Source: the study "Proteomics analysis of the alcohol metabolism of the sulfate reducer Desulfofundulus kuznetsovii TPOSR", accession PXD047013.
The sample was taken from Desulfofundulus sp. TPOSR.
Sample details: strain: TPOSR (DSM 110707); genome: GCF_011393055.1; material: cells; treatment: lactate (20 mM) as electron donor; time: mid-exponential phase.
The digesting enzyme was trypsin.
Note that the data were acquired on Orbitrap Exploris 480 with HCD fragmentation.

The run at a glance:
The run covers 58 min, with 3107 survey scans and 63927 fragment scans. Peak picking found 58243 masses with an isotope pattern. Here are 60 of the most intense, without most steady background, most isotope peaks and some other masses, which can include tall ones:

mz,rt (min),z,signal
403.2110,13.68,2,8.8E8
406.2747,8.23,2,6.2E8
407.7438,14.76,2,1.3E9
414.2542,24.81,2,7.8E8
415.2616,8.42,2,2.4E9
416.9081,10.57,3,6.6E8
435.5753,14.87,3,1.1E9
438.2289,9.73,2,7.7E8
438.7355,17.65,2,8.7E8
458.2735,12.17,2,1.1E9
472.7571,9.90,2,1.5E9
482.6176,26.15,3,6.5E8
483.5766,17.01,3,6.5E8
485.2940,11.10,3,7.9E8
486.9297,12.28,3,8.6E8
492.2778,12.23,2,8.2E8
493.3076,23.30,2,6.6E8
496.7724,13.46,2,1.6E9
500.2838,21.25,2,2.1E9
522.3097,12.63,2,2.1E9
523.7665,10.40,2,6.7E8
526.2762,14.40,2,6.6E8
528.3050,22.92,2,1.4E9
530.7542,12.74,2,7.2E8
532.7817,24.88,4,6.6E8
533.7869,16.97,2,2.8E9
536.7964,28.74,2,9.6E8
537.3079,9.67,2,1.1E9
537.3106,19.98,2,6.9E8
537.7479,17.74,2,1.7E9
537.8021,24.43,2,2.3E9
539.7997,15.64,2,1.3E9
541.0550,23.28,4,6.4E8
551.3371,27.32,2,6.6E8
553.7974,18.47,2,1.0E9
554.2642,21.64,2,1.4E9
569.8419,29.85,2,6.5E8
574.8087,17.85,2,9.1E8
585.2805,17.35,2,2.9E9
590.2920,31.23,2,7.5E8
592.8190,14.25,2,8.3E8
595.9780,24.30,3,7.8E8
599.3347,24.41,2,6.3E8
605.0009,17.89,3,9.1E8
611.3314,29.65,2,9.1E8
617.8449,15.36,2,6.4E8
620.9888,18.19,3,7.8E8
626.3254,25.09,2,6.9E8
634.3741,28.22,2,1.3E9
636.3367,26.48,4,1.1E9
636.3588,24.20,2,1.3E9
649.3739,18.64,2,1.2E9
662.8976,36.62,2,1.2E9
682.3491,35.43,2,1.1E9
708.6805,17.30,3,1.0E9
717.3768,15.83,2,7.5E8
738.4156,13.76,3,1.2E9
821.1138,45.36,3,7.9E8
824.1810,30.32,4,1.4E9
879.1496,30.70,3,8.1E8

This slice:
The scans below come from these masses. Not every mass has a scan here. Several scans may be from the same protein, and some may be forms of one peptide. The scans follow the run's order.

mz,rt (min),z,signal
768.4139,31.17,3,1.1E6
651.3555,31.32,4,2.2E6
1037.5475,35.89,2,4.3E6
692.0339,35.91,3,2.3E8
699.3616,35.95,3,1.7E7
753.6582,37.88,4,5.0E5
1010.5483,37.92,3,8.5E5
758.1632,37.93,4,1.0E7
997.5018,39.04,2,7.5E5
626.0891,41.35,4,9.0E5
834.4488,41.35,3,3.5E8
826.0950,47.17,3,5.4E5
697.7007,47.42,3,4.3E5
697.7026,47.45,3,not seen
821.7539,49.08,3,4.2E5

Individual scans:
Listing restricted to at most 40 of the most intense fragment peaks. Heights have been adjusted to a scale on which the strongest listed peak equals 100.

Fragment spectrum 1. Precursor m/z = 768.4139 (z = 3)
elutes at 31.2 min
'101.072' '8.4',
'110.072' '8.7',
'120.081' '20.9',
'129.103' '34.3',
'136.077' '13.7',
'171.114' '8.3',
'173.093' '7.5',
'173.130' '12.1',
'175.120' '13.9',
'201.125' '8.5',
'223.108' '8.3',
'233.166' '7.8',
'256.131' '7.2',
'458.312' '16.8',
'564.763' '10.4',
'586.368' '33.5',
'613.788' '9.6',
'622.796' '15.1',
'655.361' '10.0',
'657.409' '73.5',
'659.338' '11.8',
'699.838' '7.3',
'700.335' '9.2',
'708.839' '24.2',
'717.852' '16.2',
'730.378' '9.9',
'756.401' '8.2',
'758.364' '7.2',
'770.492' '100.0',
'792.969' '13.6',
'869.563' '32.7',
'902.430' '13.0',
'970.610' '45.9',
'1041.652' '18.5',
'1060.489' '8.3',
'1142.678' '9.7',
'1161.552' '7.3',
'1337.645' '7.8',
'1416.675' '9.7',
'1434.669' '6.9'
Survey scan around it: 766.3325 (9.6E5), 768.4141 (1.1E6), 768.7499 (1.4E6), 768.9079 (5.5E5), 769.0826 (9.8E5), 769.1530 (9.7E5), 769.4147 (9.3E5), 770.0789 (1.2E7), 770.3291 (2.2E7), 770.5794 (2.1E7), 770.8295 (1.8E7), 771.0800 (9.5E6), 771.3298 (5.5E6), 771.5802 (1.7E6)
Matched peaks:
y1+ +R	175.120
y4+ +AIV	458.312
y5+ +Q	586.368
y6+ +A	657.409
y7+ +L	770.492
y8+ +V	869.563
y9+ +T	970.610
y10+ +A	1041.652
y11+ +T	1142.678
b6+	659.338
b7+ +A	730.378
b9+ +GD	902.430
b11+ +GT	1060.489
b12+ +T	1161.552
b15+ +TAT	1434.669
b15++	717.852
b13-H2O++	622.796
b15-H2O+	1416.675
b15-H2O++	708.839
b16-H2O++	758.364
internal VA	171.114
internal TA	173.093
internal TV-CO	173.130
internal TV	201.125
Imm-Q	101.072
Proposed peptide: TKTNDVAGDGTTTATVLAQAIVR
Probability correct: 0.98

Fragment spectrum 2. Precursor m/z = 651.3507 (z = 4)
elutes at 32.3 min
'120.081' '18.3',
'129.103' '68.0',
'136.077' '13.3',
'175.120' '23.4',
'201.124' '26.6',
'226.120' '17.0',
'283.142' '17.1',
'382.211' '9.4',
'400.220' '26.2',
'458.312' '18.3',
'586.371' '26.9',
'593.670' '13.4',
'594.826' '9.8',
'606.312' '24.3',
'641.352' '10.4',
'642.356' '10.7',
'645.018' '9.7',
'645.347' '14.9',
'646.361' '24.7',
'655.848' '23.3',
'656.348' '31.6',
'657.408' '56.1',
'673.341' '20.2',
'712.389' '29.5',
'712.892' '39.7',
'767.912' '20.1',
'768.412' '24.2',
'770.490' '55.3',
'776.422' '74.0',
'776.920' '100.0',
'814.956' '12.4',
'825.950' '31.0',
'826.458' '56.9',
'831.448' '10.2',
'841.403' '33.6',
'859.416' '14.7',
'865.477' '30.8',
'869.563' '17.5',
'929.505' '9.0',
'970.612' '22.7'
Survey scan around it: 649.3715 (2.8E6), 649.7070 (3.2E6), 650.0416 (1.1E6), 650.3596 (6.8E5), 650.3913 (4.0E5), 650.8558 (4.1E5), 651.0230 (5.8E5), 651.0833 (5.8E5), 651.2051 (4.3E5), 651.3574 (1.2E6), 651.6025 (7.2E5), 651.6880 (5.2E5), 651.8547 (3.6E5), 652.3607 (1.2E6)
Against scan 1, the neutral mass is about 299.15 Da heavier. The peaks in common include that scan's y1+, y4+, y5+, y6+, y7+, y8+ and y9+.
Matched peaks:
y1+ +R	175.120
y4+ +AIV	458.312
y5+ +Q	586.371
y6+ +A	657.408
y7+ +L	770.490
y8+ +V	869.563
y9+ +T	970.612
y23+++	768.412
b8+	859.416
b8-H2O+	841.403
a2+	201.124
Proposed peptide: EVATKTNDVAGDGTTTATVLAQAIVR
Probability correct: 0.90

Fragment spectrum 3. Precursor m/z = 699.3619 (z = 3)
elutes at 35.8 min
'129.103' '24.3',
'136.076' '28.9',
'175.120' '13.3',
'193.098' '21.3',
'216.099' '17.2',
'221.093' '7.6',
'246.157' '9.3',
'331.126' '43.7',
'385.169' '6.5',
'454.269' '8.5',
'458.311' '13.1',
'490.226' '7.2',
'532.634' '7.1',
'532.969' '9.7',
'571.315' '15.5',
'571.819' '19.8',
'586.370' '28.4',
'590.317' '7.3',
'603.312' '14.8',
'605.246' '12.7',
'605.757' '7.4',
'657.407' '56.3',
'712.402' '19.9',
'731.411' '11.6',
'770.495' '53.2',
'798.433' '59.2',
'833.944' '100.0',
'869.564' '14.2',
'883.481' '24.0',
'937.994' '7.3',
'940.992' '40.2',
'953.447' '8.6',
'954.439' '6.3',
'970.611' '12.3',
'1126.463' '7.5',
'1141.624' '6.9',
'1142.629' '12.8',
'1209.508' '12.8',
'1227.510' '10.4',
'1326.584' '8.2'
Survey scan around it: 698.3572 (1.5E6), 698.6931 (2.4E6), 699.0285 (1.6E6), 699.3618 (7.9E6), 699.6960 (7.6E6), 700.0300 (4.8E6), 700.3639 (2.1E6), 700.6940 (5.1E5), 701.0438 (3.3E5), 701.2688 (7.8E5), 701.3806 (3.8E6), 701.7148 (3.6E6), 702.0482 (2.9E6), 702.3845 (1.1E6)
Relative to scan 1, the neutral mass is about 207.16 Da lighter. The peaks in common include that scan's y1+, y4+, y5+, y6+, y7+, y8+ and y9+. Moved by the same mass: that scan's b15+ to 1227.510 (b13+ here).
Matched peaks:
y1+ +R	175.120
y4+ +AIV	458.311
y5+ +Q	586.370
y6+ +A	657.407
y7+ +L	770.495
y8+ +V	869.564
y9+ +T	970.611
y16++	798.433
y17++ +A	833.944
y18++ +V	883.481
y19++ +D	940.992
b2+ +TN	216.099
b3+ +D	331.126
b12+	1126.463
b13+ +T	1227.510
b14+ +V	1326.584
b13-H2O+	1209.508
Proposed peptide: TNDVAGDGTTTATVLAQAIVR plus a sodium ion in place of a proton (+21.982 Da), site not determined
Probability correct: 0.90

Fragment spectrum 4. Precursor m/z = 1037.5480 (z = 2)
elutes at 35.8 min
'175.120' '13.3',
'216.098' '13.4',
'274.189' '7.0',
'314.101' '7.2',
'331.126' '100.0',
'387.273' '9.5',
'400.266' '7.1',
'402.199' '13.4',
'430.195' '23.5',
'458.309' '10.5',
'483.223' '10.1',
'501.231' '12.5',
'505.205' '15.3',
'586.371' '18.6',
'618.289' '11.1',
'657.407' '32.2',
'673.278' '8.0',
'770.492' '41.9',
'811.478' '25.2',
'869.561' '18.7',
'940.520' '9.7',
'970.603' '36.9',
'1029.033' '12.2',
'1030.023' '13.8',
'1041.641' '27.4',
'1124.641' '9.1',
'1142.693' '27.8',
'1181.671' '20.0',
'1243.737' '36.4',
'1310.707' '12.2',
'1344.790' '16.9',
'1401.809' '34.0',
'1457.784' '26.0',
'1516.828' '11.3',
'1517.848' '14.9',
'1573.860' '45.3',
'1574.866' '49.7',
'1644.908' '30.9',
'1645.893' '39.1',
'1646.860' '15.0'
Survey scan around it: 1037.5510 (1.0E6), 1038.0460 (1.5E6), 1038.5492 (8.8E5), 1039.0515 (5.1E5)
Against scan 3, the neutral mass is about 21.98 Da lighter. Shared peaks include scan 3's b3+, y1+, y4+, y5+, y6+, y7+, y8+ and y9+.
Matched peaks:
y1+ +R	175.120
y2+ +V	274.189
y3+ +I	387.273
y4+ +A	458.309
y5+ +Q	586.371
y6+ +A	657.407
y7+ +L	770.492
y8+ +V	869.561
y9+ +T	970.603
y10+ +A	1041.641
y11+ +T	1142.693
y12+ +T	1243.737
y13+ +T	1344.790
y14+ +G	1401.809
y15+ +D	1516.828
y16+ +G	1573.860
y17+ +A	1644.908
b2+ +TN	216.098
b3+ +D	331.126
b4+ +V	430.195
b5+ +A	501.231
b7+ +GD	673.278
b3-NH3+	314.101
b5-H2O+	483.223
a4+	402.199
p-NH3++	1029.033
y16+ iso1	1574.866
Proposed peptide: TNDVAGDGTTTATVLAQAIVR
Probability correct: 0.99

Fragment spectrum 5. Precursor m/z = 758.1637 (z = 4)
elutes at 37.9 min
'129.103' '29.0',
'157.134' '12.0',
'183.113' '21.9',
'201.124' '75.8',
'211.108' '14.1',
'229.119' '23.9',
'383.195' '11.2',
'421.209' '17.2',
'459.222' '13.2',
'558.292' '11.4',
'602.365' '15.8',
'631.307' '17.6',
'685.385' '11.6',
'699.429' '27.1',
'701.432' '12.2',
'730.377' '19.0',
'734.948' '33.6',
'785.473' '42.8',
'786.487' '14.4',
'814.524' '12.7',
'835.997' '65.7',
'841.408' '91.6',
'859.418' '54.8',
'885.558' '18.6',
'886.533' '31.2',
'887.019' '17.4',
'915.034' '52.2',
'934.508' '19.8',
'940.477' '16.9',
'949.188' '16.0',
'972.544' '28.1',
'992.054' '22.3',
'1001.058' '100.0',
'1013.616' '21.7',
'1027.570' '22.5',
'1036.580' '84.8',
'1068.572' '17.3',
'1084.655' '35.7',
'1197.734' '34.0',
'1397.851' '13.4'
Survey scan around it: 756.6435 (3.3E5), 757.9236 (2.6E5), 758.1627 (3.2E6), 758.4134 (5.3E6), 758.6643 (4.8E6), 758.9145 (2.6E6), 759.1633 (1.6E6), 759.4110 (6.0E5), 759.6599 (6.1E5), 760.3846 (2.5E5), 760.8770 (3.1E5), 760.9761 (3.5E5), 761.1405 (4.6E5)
Compared with scan 2, this peptide measures about 427.25 Da heavier. Shared peaks include scan 2's b8+. Moved by the same mass: scan 2's y1+ to 602.365 (y5+ here), y4+ to 885.558 (y8+ here), y5+ to 1013.616 (y9+ here), y6+ to 1084.655 (y10+ here), y7+ to 1197.734 (y11+ here).
Matched peaks:
y5+	602.365
y6+ +V	701.432
y7+ +I	814.524
y8+ +A	885.558
y9+ +Q	1013.616
y10+ +A	1084.655
y11+ +L	1197.734
y13+ +TV	1397.851
y13++	699.429
y14++ +A	734.948
y15++ +T	785.473
y16++ +T	835.997
y18++ +GT	915.034
y19++ +D	972.544
y20++ +G	1001.058
y21++ +A	1036.580
y28+++	934.508
b2+ +EV	229.119
b8+	859.418
y1-H2O+	129.103
y20-H2O++	992.054
y21-H2O++	1027.570
b2-H2O+	211.108
b4-H2O+	383.195
b8-H2O+	841.408
b8-H2O++	421.209
b9-H2O+	940.477
a2+	201.124
internal KTND	459.222
Proposed peptide: EVATKTNDVAGDGTTTATVLAQAIVREGLK
Probability correct: 0.99

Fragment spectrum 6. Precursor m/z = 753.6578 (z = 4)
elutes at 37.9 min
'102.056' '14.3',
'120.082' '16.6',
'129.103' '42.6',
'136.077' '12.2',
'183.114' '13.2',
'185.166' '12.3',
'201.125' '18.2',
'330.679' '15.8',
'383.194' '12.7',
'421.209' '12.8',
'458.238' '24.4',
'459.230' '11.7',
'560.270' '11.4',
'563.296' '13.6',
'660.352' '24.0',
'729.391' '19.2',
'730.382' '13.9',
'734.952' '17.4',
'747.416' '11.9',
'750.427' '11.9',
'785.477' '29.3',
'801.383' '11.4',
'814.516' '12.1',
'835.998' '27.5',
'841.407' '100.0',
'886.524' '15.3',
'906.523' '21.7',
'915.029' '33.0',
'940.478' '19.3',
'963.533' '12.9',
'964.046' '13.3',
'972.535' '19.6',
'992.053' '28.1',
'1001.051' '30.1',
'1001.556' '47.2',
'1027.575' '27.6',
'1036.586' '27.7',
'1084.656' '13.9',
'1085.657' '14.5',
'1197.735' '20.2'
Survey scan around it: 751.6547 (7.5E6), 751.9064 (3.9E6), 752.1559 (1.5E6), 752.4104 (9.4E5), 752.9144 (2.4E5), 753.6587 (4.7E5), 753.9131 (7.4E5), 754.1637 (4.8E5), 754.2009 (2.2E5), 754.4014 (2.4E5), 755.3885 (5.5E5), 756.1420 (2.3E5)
Matched peaks:
y7+	814.516
y10+ +AQA	1084.656
y11+ +L	1197.735
y14++ +ATV	734.952
y15++ +T	785.477
y16++ +T	835.998
y17++ +T	886.524
y18++ +G	915.029
y19++ +D	972.535
y20++ +G	1001.051
y21++ +A	1036.586
b4+	383.194
b8+	841.407
b8++	421.209
b9+ +V	940.478
y1-H2O+	129.103
y18-NH3++	906.523
y19-H2O++	963.533
y19-NH3++	964.046
y20-H2O++	992.053
y21-H2O++	1027.575
a2+	183.114
internal TV	201.125
Imm-E	102.056
y20++ iso1	1001.556
y10+ iso1	1085.657
Proposed peptide: (-18.01)-EVATKTNDVAGDGTTTATVLAQAIVREGLK
Probability correct: 0.35

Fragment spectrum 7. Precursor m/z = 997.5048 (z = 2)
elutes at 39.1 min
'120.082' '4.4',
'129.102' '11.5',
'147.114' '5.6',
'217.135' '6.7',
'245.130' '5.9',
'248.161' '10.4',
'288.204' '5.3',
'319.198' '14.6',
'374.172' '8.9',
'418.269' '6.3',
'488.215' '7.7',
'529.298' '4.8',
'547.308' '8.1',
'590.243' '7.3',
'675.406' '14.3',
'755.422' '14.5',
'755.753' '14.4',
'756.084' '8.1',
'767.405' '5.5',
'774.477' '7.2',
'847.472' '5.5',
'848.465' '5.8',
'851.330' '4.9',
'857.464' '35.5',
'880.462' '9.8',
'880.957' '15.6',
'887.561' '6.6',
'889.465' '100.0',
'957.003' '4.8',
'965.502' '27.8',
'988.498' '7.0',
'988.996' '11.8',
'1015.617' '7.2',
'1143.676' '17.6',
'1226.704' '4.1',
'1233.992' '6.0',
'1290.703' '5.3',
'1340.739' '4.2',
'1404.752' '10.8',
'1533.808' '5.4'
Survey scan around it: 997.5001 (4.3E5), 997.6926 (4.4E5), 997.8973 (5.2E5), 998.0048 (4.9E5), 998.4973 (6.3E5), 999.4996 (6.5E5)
Matched peaks:
y1+ +K	147.114
y2+ +T	248.161
y3+ +A	319.198
y4+ +V	418.269
y5+ +E	547.308
y6+ +K	675.406
y7+ +V	774.477
y8+ +L	887.561
y9+ +Q	1015.617
y11+ +GA	1143.676
y12+ +M(+15.99)	1290.703
y13+ +N	1404.752
y14+ +E	1533.808
y14++	767.405
y16++ +PF	889.465
b5+	590.243
b7+ +NM(+15.99)	851.330
y1-H2O+	129.102
y5-H2O+	529.298
y16-CH4SO++	857.464
y16-H2O++	880.462
y16-NH3++	880.957
p-CH4SO++	965.502
p-H2O++	988.498
p-NH3++	988.996
internal PF-CO	217.135
internal PF	245.130
internal PFE	374.172
internal PFEN	488.215
Imm-F	120.082
Proposed peptide: TDPFENM(+15.99)GAQLVKEVATK
Probability correct: 0.99

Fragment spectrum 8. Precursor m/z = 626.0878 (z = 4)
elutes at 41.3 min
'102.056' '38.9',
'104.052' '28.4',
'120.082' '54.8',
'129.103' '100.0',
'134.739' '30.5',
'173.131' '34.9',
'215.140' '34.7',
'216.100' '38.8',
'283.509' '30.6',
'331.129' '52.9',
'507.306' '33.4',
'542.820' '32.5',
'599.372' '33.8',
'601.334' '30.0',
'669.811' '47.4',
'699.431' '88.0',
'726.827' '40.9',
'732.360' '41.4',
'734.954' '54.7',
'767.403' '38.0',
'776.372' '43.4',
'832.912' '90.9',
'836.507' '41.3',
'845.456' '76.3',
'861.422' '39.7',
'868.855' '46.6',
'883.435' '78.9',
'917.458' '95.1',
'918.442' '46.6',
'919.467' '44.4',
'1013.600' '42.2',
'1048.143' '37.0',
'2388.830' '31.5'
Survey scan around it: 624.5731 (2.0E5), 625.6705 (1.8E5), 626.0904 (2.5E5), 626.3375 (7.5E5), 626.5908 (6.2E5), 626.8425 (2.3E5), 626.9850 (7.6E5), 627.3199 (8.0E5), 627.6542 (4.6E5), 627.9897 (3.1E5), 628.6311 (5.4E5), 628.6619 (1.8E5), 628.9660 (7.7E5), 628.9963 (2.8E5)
Compared with scan 4, this peptide measures about 427.24 Da heavier. The peaks in common include scan 4's b2+ and b3+. Shifted by that mass: scan 4's y5+ to 1013.600 (y9+ here).
Matched peaks:
y9+	1013.600
y9++	507.306
y10++ +A	542.820
y11++ +L	599.372
y13++ +TV	699.431
y14++ +A	734.954
b2+ +TN	216.100
b3+ +D	331.129
y1-H2O+	129.103
Imm-E	102.056
Proposed peptide: TNDVAGDGTTTATVLAQAIVREGLK
Probability correct: 0.90

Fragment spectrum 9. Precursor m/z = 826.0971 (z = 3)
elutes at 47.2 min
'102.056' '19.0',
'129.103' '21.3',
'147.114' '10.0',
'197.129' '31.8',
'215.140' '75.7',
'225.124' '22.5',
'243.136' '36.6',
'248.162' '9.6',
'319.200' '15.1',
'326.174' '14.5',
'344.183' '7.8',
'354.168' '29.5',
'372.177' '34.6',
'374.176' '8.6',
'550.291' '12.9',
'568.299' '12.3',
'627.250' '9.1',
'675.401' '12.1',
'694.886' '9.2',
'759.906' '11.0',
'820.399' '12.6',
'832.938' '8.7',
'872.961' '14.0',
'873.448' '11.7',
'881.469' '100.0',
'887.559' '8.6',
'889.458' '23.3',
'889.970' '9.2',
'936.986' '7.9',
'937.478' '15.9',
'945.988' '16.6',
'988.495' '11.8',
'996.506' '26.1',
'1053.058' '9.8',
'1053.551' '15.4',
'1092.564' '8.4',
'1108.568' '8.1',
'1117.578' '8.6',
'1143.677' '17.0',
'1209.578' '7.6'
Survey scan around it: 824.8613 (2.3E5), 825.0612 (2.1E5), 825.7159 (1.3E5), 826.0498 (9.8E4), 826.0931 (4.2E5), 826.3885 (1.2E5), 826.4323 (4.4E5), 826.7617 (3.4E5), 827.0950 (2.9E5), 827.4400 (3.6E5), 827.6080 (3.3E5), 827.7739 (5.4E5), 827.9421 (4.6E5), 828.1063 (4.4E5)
Matched peaks: no assignments
Proposed peptide: no confident match

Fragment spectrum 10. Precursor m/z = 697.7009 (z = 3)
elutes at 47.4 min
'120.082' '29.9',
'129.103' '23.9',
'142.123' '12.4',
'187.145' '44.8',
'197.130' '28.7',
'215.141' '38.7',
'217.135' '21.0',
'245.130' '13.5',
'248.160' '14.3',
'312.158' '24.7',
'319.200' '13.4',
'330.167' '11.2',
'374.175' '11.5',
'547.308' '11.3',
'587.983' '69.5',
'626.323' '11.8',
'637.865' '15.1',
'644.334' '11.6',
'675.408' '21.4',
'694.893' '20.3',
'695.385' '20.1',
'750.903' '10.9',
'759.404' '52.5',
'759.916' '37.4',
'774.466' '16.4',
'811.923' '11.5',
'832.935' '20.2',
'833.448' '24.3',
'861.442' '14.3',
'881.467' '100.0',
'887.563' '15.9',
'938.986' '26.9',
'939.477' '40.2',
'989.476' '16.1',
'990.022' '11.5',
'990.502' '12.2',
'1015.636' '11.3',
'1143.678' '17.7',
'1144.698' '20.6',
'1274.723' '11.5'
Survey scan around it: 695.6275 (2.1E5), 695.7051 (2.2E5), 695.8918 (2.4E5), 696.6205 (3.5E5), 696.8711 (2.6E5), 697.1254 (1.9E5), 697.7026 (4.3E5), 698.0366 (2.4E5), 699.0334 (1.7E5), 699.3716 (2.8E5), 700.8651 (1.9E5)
Relative to scan 7, the neutral mass is about 97.09 Da heavier. The peaks in common include scan 7's y2+, y3+, y5+, y6+, y7+, y8+, y9+ and y11+.
Matched peaks:
y2+ +TK	248.160
y3+ +A	319.200
y5+ +EV	547.308
y6+ +K	675.408
y7+ +V	774.466
y8+ +L	887.563
y9+ +Q	1015.636
y11+ +GA	1143.678
y12+ +M	1274.723
y12++	637.865
y13++ +N	694.893
y14++ +E	759.404
y15++ +F	832.935
y16++ +P	881.467
y16+++	587.983
y17++ +D	938.986
y17+++	626.323
b2+ +LT	215.141
b3+ +D	330.167
y1-H2O+	129.103
y14-NH3++	750.903
b2-H2O+	197.130
b3-H2O+	312.158
a2+	187.145
internal PF-CO	217.135
internal PF	245.130
internal PFE	374.175
Imm-F	120.082
Proposed peptide: LTDPFENMGAQLVKEVATK
Probability correct: 0.99

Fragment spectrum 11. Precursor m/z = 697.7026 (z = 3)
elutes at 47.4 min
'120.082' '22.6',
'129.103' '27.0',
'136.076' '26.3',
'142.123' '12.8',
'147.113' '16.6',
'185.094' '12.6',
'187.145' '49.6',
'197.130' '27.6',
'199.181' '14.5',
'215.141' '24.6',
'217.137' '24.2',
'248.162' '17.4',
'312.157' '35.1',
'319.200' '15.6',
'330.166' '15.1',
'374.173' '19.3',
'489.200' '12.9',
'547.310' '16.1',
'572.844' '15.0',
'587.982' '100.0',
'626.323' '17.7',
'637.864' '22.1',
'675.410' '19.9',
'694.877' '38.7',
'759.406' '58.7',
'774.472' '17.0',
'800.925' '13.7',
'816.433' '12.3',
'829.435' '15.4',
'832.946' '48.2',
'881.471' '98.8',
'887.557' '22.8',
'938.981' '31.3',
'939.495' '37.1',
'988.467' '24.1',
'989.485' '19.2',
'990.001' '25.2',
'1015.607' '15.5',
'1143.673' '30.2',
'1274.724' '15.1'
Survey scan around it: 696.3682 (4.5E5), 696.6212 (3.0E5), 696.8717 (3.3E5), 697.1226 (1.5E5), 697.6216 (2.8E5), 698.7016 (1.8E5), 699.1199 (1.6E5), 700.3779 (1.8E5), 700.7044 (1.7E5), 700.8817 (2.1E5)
The same precursor as scan 10 and at about the same time. Shared peaks include that scan's y12++, y13++, y14++, y15++, y16++, y16+++, y17++ and y17+++.
Matched peaks:
y1+ +K	147.113
y2+ +T	248.162
y3+ +A	319.200
y5+ +EV	547.310
y6+ +K	675.410
y7+ +V	774.472
y8+ +L	887.557
y9+ +Q	1015.607
y11+ +GA	1143.673
y12+ +M	1274.724
y12++	637.864
y13++ +N	694.877
y14++ +E	759.406
y15++ +F	832.946
y16++ +P	881.471
y16+++	587.982
y17++ +D	938.981
y17+++	626.323
y18++ +T	989.485
b2+ +LT	215.141
b3+ +D	330.166
y1-H2O+	129.103
b2-H2O+	197.130
b3-H2O+	312.157
a2+	187.145
internal PFE	374.173
internal DPFE	489.200
Imm-F	120.082
Proposed peptide: LTDPFENMGAQLVKEVATK
Probability correct: 0.99

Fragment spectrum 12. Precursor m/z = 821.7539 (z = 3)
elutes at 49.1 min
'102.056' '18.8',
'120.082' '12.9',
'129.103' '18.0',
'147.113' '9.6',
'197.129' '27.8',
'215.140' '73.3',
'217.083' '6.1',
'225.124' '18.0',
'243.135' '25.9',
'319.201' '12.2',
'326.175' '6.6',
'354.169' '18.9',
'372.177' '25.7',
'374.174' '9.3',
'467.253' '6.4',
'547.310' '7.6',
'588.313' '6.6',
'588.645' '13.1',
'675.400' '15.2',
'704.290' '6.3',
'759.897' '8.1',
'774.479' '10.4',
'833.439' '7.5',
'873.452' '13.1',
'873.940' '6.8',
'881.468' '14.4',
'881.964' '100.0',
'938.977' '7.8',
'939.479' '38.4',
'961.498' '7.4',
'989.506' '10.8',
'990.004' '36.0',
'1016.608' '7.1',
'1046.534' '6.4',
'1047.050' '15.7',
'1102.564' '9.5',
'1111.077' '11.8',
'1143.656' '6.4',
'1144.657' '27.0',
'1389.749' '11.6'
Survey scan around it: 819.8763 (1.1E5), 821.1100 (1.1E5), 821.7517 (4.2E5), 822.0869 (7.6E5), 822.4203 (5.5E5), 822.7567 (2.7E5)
Compared with scan 11, this peptide measures about 372.15 Da heavier. The peaks in common include that scan's y1+, y3+, y5+, y6+ and y7+.
Matched peaks:
y1+ +K	147.113
y3+ +AT	319.201
y5+ +EV	547.310
y6+ +K	675.400
y7+ +V	774.479
y9+ +Q(+0.98)L	1016.608
y11+ +GA	1144.657
y13+ +NM	1389.749
y14++ +E	759.897
y15++ +F	833.439
y16++ +P	881.964
y17++ +D	939.479
y18++ +T	990.004
y19++ +L	1046.534
y20++ +E	1111.077
b2+ +EI	243.135
b3+ +E	372.177
y1-H2O+	129.103
y16-NH3++	873.452
y20-NH3++	1102.564
b2-H2O+	225.124
b3-H2O+	354.169
b4-H2O+	467.253
a1+	102.056
a2+	215.140
internal TD	217.083
internal PFE	374.174
Imm-F	120.082
Proposed peptide: EIELTDPFENMGAQ(+0.98)LVKEVATK
Probability correct: 0.95

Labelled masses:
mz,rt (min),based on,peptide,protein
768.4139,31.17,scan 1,TKTNDVAGDGTTTATVLAQAIVR,groEL
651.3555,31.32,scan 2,EVATKTNDVAGDGTTTATVLAQAIVR,groEL
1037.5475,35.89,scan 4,TNDVAGDGTTTATVLAQAIVR,groEL
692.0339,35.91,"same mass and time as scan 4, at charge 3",TNDVAGDGTTTATVLAQAIVR,groEL
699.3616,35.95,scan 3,"TNDVAGDGTTTATVLAQAIVR plus a sodium ion in place of a proton (+21.982 Da), site not determined",groEL
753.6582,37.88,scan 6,(-18.01)-EVATKTNDVAGDGTTTATVLAQAIVREGLK (only a guess),"groEL, if the peptide is right"
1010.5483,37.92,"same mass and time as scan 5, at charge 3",EVATKTNDVAGDGTTTATVLAQAIVREGLK,groEL
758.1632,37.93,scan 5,EVATKTNDVAGDGTTTATVLAQAIVREGLK,groEL
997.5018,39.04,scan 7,TDPFENM(+15.99)GAQLVKEVATK,groEL
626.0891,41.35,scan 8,TNDVAGDGTTTATVLAQAIVREGLK,groEL
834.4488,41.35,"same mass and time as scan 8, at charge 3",TNDVAGDGTTTATVLAQAIVREGLK,groEL
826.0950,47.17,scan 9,unknown,-
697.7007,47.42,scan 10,LTDPFENMGAQLVKEVATK,groEL
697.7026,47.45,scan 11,LTDPFENMGAQLVKEVATK,groEL
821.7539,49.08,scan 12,EIELTDPFENMGAQ(+0.98)LVKEVATK,groEL

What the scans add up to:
- Scans 1, 2, 3, 4, 5, 7, 8, 10, 11 and 12: 8 peptides of Chaperonin GroEL (groEL, A0A1M6E6S5, Desulfofundulus thermosubterraneus). These scans cover residues 59-105 of its 539 residues. Scan 6 may belong here too.